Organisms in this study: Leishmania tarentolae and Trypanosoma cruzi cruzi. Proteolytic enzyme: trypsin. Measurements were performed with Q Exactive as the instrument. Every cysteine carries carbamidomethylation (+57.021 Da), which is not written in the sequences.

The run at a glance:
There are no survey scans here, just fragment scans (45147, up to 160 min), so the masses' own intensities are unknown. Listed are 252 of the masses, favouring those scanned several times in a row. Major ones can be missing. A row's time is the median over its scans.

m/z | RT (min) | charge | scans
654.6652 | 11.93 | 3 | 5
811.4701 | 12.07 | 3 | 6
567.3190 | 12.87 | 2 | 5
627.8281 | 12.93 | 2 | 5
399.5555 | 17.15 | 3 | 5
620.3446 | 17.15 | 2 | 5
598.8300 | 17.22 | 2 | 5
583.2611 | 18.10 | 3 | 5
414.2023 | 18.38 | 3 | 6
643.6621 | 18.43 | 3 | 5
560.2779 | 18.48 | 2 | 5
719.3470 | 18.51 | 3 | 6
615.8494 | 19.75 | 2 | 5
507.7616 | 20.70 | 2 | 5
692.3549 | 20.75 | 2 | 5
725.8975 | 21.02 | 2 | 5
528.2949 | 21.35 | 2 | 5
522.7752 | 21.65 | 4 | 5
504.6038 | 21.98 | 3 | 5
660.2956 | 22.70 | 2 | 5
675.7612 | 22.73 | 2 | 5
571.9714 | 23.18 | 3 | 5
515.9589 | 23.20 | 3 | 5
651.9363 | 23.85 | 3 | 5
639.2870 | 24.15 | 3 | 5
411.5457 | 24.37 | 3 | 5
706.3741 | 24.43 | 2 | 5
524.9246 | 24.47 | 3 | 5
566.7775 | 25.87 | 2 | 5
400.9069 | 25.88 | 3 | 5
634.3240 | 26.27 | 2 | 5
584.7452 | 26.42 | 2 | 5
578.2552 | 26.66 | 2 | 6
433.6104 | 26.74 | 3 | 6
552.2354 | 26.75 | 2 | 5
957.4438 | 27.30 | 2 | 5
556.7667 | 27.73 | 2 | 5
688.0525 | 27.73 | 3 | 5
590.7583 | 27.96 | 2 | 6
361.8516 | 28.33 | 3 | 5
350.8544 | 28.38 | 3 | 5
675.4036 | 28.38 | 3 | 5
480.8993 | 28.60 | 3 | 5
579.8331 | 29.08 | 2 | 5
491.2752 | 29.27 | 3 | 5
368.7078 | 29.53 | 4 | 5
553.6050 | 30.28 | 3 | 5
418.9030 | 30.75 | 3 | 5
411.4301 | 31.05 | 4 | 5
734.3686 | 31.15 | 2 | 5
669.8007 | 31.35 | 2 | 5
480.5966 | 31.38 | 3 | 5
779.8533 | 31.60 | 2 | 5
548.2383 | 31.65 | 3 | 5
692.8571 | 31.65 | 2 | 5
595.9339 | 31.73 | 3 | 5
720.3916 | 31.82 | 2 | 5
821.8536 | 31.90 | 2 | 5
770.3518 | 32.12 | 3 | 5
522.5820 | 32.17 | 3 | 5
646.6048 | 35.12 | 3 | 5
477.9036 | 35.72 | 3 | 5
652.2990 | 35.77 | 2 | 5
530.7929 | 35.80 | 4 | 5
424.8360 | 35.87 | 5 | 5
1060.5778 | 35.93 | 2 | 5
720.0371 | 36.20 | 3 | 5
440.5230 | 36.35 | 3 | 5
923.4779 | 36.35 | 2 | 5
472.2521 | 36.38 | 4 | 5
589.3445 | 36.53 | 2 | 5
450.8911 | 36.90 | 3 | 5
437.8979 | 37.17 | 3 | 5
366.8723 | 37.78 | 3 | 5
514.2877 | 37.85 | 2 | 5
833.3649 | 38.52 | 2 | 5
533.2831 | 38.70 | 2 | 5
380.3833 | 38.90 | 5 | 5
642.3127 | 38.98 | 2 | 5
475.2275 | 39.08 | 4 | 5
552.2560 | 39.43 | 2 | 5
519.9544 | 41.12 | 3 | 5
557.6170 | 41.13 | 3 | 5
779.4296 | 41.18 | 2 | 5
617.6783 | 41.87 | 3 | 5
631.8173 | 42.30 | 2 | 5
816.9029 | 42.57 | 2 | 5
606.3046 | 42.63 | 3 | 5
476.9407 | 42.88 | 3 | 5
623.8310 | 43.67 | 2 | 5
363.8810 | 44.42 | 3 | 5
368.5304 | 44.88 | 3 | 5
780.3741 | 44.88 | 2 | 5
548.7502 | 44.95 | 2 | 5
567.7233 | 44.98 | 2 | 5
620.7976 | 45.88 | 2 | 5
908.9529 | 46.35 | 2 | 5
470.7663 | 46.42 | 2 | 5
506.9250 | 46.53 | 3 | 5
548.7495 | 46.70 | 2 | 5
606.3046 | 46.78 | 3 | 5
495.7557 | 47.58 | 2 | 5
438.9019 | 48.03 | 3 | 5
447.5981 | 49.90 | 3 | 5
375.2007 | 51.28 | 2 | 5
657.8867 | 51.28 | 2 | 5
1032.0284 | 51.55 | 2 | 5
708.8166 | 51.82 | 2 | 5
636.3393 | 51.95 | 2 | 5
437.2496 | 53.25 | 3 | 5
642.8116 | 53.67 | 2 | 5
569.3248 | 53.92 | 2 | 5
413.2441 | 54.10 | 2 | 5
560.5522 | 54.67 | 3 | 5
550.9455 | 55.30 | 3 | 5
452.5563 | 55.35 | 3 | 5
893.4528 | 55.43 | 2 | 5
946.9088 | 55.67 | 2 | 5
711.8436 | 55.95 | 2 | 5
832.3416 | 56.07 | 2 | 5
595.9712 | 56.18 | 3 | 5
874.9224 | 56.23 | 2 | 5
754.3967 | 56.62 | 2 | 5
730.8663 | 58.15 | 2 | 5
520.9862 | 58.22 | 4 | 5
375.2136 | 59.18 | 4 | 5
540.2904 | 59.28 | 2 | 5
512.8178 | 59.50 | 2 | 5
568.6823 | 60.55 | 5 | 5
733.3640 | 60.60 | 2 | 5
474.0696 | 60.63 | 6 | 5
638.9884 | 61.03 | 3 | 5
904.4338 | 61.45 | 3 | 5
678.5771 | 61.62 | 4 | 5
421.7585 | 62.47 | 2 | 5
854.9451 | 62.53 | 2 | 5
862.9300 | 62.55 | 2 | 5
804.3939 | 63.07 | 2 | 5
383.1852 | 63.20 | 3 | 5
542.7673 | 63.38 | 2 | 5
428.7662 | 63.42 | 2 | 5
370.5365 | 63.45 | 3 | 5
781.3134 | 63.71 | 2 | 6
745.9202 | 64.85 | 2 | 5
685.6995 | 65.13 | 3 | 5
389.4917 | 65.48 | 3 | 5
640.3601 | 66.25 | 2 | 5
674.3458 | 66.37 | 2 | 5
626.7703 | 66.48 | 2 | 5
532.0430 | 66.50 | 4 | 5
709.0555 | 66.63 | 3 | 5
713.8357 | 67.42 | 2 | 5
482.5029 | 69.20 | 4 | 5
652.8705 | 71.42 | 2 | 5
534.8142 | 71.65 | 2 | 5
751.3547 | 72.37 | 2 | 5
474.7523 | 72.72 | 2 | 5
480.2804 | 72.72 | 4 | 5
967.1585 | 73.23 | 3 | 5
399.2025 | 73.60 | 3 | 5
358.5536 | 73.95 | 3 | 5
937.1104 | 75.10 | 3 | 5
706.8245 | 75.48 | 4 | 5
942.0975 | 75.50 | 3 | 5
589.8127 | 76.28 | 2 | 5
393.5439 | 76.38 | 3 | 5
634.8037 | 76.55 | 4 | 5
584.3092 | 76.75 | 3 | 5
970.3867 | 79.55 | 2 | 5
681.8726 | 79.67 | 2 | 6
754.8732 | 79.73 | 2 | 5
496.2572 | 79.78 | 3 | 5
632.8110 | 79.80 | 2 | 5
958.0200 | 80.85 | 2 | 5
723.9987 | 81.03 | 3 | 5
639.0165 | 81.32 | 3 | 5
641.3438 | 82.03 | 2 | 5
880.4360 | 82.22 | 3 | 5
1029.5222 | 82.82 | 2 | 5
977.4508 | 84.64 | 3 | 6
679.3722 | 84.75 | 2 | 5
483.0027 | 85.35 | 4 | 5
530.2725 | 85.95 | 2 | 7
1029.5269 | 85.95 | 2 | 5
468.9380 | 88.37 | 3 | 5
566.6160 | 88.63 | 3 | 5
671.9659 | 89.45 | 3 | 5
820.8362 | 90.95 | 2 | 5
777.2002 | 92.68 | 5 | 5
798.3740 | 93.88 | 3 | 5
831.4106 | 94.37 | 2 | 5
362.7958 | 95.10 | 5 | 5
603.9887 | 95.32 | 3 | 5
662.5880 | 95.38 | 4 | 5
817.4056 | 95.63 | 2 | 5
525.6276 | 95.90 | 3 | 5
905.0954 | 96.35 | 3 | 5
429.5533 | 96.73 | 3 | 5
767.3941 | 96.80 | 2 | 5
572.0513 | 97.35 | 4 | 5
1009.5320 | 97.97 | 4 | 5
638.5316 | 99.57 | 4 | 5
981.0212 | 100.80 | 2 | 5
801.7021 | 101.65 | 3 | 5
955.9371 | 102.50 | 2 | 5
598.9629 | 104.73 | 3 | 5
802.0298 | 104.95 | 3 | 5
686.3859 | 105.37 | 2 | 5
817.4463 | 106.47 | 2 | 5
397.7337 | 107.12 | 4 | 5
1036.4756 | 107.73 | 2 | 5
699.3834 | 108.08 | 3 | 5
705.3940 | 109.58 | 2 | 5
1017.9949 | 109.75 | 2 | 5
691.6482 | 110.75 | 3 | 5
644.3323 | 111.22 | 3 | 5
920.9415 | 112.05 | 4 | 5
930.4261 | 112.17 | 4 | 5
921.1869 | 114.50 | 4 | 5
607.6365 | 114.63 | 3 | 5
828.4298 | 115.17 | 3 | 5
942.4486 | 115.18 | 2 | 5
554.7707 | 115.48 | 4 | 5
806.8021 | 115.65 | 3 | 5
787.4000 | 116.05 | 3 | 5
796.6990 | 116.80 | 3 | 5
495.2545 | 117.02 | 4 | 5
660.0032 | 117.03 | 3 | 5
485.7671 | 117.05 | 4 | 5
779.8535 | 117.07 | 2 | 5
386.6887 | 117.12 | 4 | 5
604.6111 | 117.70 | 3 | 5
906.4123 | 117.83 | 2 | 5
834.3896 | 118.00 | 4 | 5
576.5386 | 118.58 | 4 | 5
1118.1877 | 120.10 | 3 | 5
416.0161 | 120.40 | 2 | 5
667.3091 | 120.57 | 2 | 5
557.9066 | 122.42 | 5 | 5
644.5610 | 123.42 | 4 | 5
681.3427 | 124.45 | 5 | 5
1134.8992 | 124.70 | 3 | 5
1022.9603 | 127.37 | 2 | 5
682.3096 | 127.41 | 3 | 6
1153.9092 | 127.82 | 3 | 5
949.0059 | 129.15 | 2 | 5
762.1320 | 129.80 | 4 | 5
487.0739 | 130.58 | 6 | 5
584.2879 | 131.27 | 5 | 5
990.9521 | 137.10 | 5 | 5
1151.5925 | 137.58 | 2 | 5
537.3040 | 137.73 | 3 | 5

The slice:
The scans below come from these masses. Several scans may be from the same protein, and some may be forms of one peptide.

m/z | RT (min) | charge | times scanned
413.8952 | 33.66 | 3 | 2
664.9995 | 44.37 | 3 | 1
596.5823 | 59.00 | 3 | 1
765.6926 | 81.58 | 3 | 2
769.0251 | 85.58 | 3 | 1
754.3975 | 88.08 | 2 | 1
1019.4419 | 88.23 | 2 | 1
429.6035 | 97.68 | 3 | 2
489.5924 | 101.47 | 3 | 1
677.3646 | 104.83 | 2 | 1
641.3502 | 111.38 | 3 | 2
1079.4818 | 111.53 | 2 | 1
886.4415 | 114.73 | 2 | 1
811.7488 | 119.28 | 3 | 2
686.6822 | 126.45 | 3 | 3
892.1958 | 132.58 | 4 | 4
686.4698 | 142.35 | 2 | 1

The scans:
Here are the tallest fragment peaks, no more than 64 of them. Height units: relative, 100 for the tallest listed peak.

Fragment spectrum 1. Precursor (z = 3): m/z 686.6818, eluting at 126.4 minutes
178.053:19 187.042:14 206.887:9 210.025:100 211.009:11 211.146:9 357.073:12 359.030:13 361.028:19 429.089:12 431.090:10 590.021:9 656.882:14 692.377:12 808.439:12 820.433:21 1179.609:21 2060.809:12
Peaks accounted for: y5+ at 692.377, y6+ at 820.433, y9+ at 1179.609
Best hit: TTESAFKNPYVQEFLQR [0.60]
Source protein: CCHC-type domain-containing protein (C3747_111g162, A0A2V2WDS0, Trypanosoma cruzi), if the peptide is right

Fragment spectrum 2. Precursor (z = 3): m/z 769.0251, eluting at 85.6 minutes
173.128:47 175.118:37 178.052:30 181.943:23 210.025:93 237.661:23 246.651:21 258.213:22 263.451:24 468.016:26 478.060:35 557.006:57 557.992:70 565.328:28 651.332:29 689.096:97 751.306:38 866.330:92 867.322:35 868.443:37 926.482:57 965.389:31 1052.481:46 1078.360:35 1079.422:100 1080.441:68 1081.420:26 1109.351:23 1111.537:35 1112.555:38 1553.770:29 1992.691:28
Peaks accounted for: a2+ at 173.128, y1+ at 175.118, y6+ at 751.306, y7+ at 866.330, b8+ at 868.443, y8+ at 965.389, y9+ at 1079.422, b10+ at 1111.537
Best hit: VTPDREAVNEINVDCSDVDR selected as M+2 [0.80]; else VTPDREAVNEIN[Deamidated]VDCSDVDR selected as M+1 [0.10]
A deamidated peptide is hard to tell from a heavier isotope of the unmodified one.
Source protein: CCHC-type domain-containing protein (C3747_111g162, A0A2V2WDS0, Trypanosoma cruzi)

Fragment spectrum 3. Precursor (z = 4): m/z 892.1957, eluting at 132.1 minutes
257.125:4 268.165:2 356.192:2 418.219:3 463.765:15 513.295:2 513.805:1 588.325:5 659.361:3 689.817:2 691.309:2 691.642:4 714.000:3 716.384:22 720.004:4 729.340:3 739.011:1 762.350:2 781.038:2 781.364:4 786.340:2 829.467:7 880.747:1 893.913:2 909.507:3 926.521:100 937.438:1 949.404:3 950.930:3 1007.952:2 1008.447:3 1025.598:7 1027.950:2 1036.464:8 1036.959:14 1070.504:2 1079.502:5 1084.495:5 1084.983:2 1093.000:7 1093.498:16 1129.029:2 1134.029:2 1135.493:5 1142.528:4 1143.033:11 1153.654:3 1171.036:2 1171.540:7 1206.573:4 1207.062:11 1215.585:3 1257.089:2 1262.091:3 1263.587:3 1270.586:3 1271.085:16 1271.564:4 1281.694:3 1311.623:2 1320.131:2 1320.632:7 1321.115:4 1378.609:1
Peaks accounted for: GAQ internal at 257.125, PIG internal at 268.165, VGAQ internal at 356.192, y3+ at 418.219, y9++ at 463.765, y10++ at 513.295, y5+ at 588.325, y6+ at 659.361, y7+ at 716.384, b21+++ at 729.340, b22+++ at 762.350, b23+++ at 781.364, y8+ at 829.467, b26+++ at 880.747, y9-NH3+ at 909.507, y9+ at 926.521, y10+ at 1025.598, b21-H2O++ at 1084.495, b21-NH3++ at 1084.983, b21++ at 1093.498, b22-H2O++ at 1134.029, b22++ at 1143.033, y11+ at 1153.654, b23++ at 1171.540, b24++ at 1207.062, b12-CH4SO+ at 1215.585, b25-H2O++ at 1262.091, b25++ at 1271.085, y13+ at 1281.694, b26-H2O++ at 1311.623, b26++ at 1320.632
Best hit: GKGGSMHM[Oxidation]YSVKNNFFGGNGVVGAQVPIGAGLGWR [0.20]; else GKGGSM[Oxidation]HMYSVKNNFFGGNGVVGAQVPIGAGLGWR [0.20]
The doubt is over which residue is modified.

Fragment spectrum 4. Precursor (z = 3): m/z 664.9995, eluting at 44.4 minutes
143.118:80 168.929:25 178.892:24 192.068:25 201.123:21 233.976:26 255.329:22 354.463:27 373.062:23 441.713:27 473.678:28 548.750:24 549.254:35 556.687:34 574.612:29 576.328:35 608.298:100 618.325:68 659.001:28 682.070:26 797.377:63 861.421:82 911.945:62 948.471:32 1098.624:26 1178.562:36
Peaks accounted for: a2+ at 143.118, VT internal at 201.123, y15+++ at 574.612, y16+++ at 608.298, y5+ at 618.325, p-H2O+++ at 659.001, y14++ at 797.377, y15++ at 861.421, y16++ at 911.945, y8+ at 948.471, y10+ at 1178.562
Best hit: GITKDNSVTESDKSNLER [0.90]
Source protein: CCHC-type domain-containing protein (C3747_111g162, A0A2V2WDS0, Trypanosoma cruzi)

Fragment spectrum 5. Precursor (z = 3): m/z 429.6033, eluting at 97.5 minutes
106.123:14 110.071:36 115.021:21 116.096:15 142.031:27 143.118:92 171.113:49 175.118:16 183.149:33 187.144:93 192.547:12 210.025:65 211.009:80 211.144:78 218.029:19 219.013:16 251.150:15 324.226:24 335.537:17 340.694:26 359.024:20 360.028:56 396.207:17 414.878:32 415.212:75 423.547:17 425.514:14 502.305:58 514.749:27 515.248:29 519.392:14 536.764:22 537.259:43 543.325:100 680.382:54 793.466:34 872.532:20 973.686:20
Peaks accounted for: H immonium at 110.071, a2+ at 143.118, b2+ at 171.113, y1+ at 175.118, LPL internal at 324.226, y6++ at 340.694, y9++ at 502.305, y5+ at 543.325, y6+ at 680.382, y7+ at 793.466
Best hit: VALPLIHPALSR [0.99]
Source protein: CCHC-type domain-containing protein (C3747_111g162, A0A2V2WDS0, Trypanosoma cruzi)

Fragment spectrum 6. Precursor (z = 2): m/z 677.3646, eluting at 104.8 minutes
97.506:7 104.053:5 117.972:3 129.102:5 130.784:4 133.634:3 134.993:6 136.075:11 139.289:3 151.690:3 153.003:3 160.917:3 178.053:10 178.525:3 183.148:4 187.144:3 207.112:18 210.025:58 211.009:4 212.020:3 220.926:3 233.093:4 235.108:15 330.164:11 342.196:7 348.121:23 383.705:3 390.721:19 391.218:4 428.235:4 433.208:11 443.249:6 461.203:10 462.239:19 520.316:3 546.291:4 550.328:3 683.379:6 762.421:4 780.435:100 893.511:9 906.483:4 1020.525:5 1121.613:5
Peaks accounted for: M immonium at 104.053, b2+ at 233.093, TDL internal at 330.164, y7++ at 342.196, b3+ at 348.121, y8++ at 390.721, a4+ at 433.208, TDLL internal at 443.249, b4+ at 461.203, y7+ at 683.379, y8-H2O+ at 762.421, y8+ at 780.435, y9+ at 893.511, y11+ at 1121.613
Best hit: MTDLLPPGSGIPR [0.90]
Source protein: CCHC-type domain-containing protein (C3747_111g162, A0A2V2WDS0, Trypanosoma cruzi)

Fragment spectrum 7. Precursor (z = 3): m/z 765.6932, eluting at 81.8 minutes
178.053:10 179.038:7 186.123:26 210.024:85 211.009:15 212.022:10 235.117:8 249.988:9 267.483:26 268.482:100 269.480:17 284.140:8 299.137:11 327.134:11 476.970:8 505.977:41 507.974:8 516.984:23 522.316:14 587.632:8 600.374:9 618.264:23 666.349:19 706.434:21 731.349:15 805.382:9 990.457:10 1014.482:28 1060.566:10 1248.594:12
Peaks accounted for: b2+ at 186.123, y5+ at 618.264, y6+ at 731.349, y8+ at 1014.482, y10+ at 1248.594
Best hit: GKMTGQEDVTPHPWIGPECR [0.90]
Source protein: CCHC-type domain-containing protein (C3747_111g162, A0A2V2WDS0, Trypanosoma cruzi)

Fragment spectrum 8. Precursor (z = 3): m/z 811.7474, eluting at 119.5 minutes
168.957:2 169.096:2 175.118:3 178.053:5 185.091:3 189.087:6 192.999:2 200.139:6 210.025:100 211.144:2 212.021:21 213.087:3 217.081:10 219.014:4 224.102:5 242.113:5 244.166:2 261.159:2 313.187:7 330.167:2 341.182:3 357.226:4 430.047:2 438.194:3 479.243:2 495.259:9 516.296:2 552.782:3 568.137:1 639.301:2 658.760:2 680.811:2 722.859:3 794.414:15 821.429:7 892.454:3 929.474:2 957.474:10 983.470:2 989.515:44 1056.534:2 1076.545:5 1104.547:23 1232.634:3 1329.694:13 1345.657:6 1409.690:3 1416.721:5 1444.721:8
Peaks accounted for: PA internal at 169.096, y1+ at 175.118, PS internal at 185.091, PSG-H2O internal at 224.102, PSG internal at 242.113, PSGV internal at 341.182, b3+ at 357.226, PPQD internal at 438.194, b8++ at 479.243, y9++ at 495.259, y4+ at 516.296, b9++ at 552.782, b13++ at 722.859, b7+ at 794.414, y7+ at 821.429, y8+ at 892.454, b8+ at 957.474, y9+ at 989.515, a9+ at 1076.545, b9+ at 1104.547, y12+ at 1232.634, y13+ at 1329.694, b12+ at 1345.657, a13+ at 1416.721, b13+ at 1444.721
Best hit: RVTPPQDYFPSGVPASFAQVNR [0.99]
Source protein: CCHC-type domain-containing protein (C3747_111g162, A0A2V2WDS0, Trypanosoma cruzi)

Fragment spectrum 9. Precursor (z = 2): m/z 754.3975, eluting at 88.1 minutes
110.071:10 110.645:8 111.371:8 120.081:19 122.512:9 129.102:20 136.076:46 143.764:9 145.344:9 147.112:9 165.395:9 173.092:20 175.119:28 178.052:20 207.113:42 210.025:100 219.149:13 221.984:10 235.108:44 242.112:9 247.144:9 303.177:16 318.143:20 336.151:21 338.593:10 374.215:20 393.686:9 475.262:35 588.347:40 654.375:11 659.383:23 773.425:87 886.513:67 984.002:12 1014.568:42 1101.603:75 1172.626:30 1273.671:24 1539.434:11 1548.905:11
Peaks accounted for: Y immonium at 136.076, AT internal at 173.092, y1+ at 175.119, a2+ at 207.113, b2+ at 235.108, y2+ at 303.177, b3-H2O+ at 318.143, y3+ at 374.215, y4+ at 475.262, y5+ at 588.347, y6+ at 659.383, y7+ at 773.425, y8+ at 886.513, y9+ at 1014.568, y10+ at 1101.603
Best hit: YATASQLNALTAQR [0.99]
Source protein: CCHC-type domain-containing protein (C3747_111g162, A0A2V2WDS0, Trypanosoma cruzi)

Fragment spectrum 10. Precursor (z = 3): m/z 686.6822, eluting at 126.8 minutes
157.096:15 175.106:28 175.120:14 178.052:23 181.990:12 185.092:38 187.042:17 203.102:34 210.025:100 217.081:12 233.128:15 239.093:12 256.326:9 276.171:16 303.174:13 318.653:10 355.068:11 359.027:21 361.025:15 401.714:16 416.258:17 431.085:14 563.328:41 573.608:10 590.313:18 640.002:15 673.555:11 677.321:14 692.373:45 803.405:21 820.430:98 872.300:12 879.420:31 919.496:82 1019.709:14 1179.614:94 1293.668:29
Peaks accounted for: a2+ at 175.106, y1+ at 175.120, b2-H2O+ at 185.092, b2+ at 203.102, ES internal at 217.081, FK internal at 276.171, y2+ at 303.174, y6-H2O++ at 401.714, y3+ at 416.258, y4+ at 563.328, y9++ at 590.313, y5+ at 692.373, y6-NH3+ at 803.405, y6+ at 820.430, b8+ at 879.420, y7+ at 919.496, y9+ at 1179.614, y10+ at 1293.668
Best hit: TTESAFKNPYVQEFLQR [0.99]
Source protein: CCHC-type domain-containing protein (C3747_111g162, A0A2V2WDS0, Trypanosoma cruzi)

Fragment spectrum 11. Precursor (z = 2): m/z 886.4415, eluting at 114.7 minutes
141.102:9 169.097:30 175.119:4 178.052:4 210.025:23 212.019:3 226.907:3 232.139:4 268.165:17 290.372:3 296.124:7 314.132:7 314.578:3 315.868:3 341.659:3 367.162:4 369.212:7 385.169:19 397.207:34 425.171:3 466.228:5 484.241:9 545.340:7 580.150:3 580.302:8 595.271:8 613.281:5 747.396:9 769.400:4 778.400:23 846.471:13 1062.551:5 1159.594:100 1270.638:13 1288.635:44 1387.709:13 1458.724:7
Peaks accounted for: PA-CO internal at 141.102, PA internal at 169.097, y1+ at 175.119, y2+ at 232.139, PAV internal at 268.165, b3-H2O+ at 296.124, b3+ at 314.132, b4-H2O+ at 367.162, TPAV internal at 369.212, b4+ at 385.169, PAVE internal at 397.207, b5-H2O+ at 466.228, b5+ at 484.241, y5+ at 545.340, y11++ at 580.302, b6-H2O+ at 595.271, b6+ at 613.281, y7+ at 747.396, y15-H2O++ at 769.400, y15++ at 778.400, y8+ at 846.471, y10+ at 1062.551, y11+ at 1159.594, y12-H2O+ at 1270.638, y12+ at 1288.635, y13+ at 1387.709, y14+ at 1458.724
Best hit: DTPAVEPTDVSDSLLGR [0.99]
Source protein: CCHC-type domain-containing protein (C3747_111g162, A0A2V2WDS0, Trypanosoma cruzi)

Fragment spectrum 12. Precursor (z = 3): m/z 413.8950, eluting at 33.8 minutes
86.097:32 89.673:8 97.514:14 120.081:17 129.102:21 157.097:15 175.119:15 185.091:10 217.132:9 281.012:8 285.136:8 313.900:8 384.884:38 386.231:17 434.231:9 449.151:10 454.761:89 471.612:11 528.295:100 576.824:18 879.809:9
Peaks accounted for: L/I immonium at 86.097, F immonium at 120.081, a2+ at 157.097, y1+ at 175.119, b2+ at 185.091, FH internal at 285.136, y9+++ at 384.884, y6++ at 386.231, y7++ at 454.761, y8++ at 528.295, y9++ at 576.824
Best hit: SPFHRQQIAR [0.99]
Source protein: 50s ribosomal protein L17, putative (LtaPh_1601600, A0A640KIQ7, Leishmania tarentolae)

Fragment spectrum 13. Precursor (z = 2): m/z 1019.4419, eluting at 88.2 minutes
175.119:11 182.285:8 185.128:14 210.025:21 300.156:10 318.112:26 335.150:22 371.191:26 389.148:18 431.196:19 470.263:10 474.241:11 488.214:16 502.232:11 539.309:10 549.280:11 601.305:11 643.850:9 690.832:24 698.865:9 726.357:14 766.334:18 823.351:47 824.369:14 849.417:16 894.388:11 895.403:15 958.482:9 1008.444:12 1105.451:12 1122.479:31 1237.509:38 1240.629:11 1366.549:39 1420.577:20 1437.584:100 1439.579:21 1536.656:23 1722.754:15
Peaks accounted for: y1+ at 175.119, b2+ at 185.128, VAE internal at 300.156, AMD internal at 318.112, y2+ at 335.150, AVAE internal at 371.191, AMDA internal at 389.148, b4+ at 431.196, a5+ at 474.241, b5+ at 502.232, y4+ at 549.280, b6+ at 601.305, y6+ at 766.334, y7+ at 823.351, y8+ at 894.388, y9+ at 1008.444, y10-NH3+ at 1105.451, y10+ at 1122.479, y11+ at 1237.509, y12+ at 1366.549, y13+ at 1437.584, y14+ at 1536.656
Best hit: LAMDAVAEDNNAGGCTICR [0.99]
Source protein: CCHC-type domain-containing protein (C3747_111g162, A0A2V2WDS0, Trypanosoma cruzi)

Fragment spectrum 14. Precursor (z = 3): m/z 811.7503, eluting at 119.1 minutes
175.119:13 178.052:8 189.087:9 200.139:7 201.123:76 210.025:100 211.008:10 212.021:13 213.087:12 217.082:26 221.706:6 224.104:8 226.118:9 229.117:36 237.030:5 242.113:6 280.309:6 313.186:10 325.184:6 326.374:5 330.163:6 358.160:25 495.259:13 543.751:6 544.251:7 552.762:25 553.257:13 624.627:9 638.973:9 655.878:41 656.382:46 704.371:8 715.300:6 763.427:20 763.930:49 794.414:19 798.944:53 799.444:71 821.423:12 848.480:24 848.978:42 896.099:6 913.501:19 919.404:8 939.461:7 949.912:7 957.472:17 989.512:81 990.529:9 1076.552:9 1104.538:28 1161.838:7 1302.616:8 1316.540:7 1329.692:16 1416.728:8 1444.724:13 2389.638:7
Same precursor as scan 8 and at about the same time. Shared peaks include that scan's b8+, b9+, b13+, y1+, y7+, y9+, y9++ and y13+.
Peaks accounted for: y1+ at 175.119, y9++ at 495.259, b7+ at 794.414, y7+ at 821.423, b8-H2O+ at 939.461, b8+ at 957.472, y9+ at 989.512, a9+ at 1076.552, b9+ at 1104.538, y13+ at 1329.692, a13+ at 1416.728, b13+ at 1444.724
Best hit: RVTPPQDYFPSGVPASFAQVNR [0.90]
Source protein: CCHC-type domain-containing protein (C3747_111g162, A0A2V2WDS0, Trypanosoma cruzi)

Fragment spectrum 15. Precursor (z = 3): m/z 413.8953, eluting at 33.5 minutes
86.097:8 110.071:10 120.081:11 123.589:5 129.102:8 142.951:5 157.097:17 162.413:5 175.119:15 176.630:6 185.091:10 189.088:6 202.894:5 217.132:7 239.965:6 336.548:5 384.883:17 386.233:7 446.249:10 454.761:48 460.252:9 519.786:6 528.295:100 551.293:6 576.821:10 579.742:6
Same precursor as scan 12 and at about the same time. Shared peaks include that scan's b2+, y1+, y6++, y7++, y8++, y9++ and y9+++.
Peaks accounted for: L/I immonium at 86.097, H immonium at 110.071, F immonium at 120.081, a2+ at 157.097, y1+ at 175.119, b2+ at 185.091, y9+++ at 384.883, y6++ at 386.233, y7-NH3++ at 446.249, y7++ at 454.761, y8-NH3++ at 519.786, y8++ at 528.295, y9++ at 576.821
Best hit: SPFHRQQIAR [0.99]
Source protein: 50s ribosomal protein L17, putative (LtaPh_1601600, A0A640KIQ7, Leishmania tarentolae)

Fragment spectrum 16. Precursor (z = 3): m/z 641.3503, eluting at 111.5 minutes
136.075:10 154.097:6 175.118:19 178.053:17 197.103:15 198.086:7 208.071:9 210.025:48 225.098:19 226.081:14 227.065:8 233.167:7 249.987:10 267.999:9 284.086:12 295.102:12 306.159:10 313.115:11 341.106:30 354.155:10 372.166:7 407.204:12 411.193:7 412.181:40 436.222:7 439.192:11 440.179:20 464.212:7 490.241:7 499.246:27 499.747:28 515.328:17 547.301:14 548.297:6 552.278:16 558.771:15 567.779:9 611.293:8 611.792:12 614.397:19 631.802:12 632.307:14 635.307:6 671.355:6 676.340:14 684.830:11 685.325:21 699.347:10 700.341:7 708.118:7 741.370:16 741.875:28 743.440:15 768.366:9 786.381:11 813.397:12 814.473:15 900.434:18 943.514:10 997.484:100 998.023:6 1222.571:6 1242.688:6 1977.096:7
Peaks accounted for: no assignments
Best hit: unknown

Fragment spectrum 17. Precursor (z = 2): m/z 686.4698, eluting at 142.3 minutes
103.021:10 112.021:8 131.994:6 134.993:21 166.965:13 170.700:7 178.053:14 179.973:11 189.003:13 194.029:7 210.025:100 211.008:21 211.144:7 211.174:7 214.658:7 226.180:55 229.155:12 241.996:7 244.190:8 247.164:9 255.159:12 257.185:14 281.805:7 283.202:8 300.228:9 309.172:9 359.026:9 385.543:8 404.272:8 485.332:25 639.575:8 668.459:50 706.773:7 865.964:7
Peaks accounted for: no assignments
Best hit: no confident match

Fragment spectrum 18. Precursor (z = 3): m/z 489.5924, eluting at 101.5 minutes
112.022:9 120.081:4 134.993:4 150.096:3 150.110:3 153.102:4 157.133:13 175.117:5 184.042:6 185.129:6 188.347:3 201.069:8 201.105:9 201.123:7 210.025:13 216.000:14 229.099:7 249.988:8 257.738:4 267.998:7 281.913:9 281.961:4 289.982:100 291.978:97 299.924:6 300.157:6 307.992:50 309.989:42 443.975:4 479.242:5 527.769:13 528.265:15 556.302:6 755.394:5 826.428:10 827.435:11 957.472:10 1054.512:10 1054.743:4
Peaks accounted for: a2+ at 157.133, y1+ at 175.117, b2+ at 185.129, b3+ at 300.157, y8++ at 479.242, y9++ at 527.769, y4+ at 556.302, y6+ at 755.394, y7+ at 826.428, y8+ at 957.472, y9+ at 1054.512
Best hit: IADLPMAAQHMLR [0.99]
Source protein: CCHC-type domain-containing protein (C3747_111g162, A0A2V2WDS0, Trypanosoma cruzi)

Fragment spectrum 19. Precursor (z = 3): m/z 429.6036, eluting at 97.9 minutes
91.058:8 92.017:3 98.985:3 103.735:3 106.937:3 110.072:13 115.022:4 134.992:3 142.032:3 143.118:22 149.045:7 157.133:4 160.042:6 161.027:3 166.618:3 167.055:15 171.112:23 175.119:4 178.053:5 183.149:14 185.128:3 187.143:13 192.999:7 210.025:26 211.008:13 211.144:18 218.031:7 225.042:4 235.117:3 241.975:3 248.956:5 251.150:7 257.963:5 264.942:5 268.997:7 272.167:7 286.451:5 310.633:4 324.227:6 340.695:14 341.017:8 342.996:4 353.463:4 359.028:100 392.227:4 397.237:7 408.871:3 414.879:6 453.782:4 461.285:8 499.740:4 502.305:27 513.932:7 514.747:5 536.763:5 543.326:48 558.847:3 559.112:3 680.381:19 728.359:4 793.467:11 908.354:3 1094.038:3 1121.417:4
Same precursor as scan 5 and at about the same time. Shared peaks include scan 5's b2+, y1+, y5+, y6+, y6++, y7+ and y9++.
Peaks accounted for: H immonium at 110.072, a2+ at 143.118, b2+ at 171.112, y1+ at 175.119, y5++ at 272.167, LPL internal at 324.227, y6++ at 340.695, y7++ at 397.237, y8++ at 453.782, PLIH internal at 461.285, y9++ at 502.305, y5+ at 543.326, y10++ at 558.847, y6+ at 680.381, y7+ at 793.467
Best hit: VALPLIHPALSR [0.99]
Source protein: CCHC-type domain-containing protein (C3747_111g162, A0A2V2WDS0, Trypanosoma cruzi)

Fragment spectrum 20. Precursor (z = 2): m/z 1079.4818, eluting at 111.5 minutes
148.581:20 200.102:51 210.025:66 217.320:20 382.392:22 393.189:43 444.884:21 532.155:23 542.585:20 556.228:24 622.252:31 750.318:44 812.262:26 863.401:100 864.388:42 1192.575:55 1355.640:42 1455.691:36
Peaks accounted for: b3+ at 200.102, y3+ at 393.189, y5+ at 622.252, y6+ at 750.318, y7+ at 863.401, y12+ at 1455.691
Best hit: GAAVDCETYNTLLQNDSMR [0.90]
Source protein: CCHC-type domain-containing protein (C3747_111g162, A0A2V2WDS0, Trypanosoma cruzi)

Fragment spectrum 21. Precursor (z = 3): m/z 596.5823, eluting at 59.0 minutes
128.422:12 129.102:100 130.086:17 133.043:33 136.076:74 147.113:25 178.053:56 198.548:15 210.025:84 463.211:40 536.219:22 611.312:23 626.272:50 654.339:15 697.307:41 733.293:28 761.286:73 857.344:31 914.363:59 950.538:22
Peaks accounted for: C(cam) immonium at 133.043, Y immonium at 136.076, y4+ at 463.211, y5+ at 626.272, y6+ at 697.307, a6+ at 733.293, b6+ at 761.286, y7+ at 857.344, y8+ at 914.363
Best hit: REECGELGCAYCGAR [0.90]
Source protein: CCHC-type domain-containing protein (C3747_111g162, A0A2V2WDS0, Trypanosoma cruzi)

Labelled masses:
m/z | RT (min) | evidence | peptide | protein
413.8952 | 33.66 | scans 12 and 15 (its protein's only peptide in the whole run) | SPFHRQQIAR | 50s ribosomal protein L17, putative (A0A640KIQ7) (rests on one peptide)
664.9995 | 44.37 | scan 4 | GITKDNSVTESDKSNLER | CCHC-type domain-containing protein (A0A2V2WDS0)
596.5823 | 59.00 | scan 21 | REECGELGCAYCGAR | CCHC-type domain-containing protein (A0A2V2WDS0)
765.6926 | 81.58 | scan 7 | GKMTGQEDVTPHPWIGPECR | CCHC-type domain-containing protein (A0A2V2WDS0)
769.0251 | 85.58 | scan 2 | VTPDREAVNEINVDCSDVDR selected as M+2 (uncertain) | CCHC-type domain-containing protein (A0A2V2WDS0)
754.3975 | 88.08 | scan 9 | YATASQLNALTAQR | CCHC-type domain-containing protein (A0A2V2WDS0)
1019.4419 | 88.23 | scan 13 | LAMDAVAEDNNAGGCTICR | CCHC-type domain-containing protein (A0A2V2WDS0)
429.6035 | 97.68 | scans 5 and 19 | VALPLIHPALSR | CCHC-type domain-containing protein (A0A2V2WDS0)
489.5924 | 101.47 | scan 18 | IADLPMAAQHMLR | CCHC-type domain-containing protein (A0A2V2WDS0)
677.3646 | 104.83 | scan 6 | MTDLLPPGSGIPR | CCHC-type domain-containing protein (A0A2V2WDS0)
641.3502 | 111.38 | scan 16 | unknown | -
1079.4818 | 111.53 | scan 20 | GAAVDCETYNTLLQNDSMR | CCHC-type domain-containing protein (A0A2V2WDS0)
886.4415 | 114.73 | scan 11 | DTPAVEPTDVSDSLLGR | CCHC-type domain-containing protein (A0A2V2WDS0)
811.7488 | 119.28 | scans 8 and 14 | RVTPPQDYFPSGVPASFAQVNR | CCHC-type domain-containing protein (A0A2V2WDS0)
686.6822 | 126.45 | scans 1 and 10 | TTESAFKNPYVQEFLQR | CCHC-type domain-containing protein (A0A2V2WDS0)
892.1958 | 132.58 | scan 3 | GKGGSMHM[Oxidation]YSVKNNFFGGNGVVGAQVPIGAGLGWR (only a guess) | -
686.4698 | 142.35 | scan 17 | unknown | -

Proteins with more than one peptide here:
- Scans 2, 4, 5, 6, 7, 8, 9, 10, 11, 13, 14, 18, 19, 20 and 21: 13 peptides of CCHC-type domain-containing protein (C3747_111g162, A0A2V2WDS0, Trypanosoma cruzi). These scans cover residues 63-118, 174-190, 284-322, 331-350, 452-464, 591-609, 631-645, 675-692 and 843-864 of its 886 residues. Scan 1 may belong here too.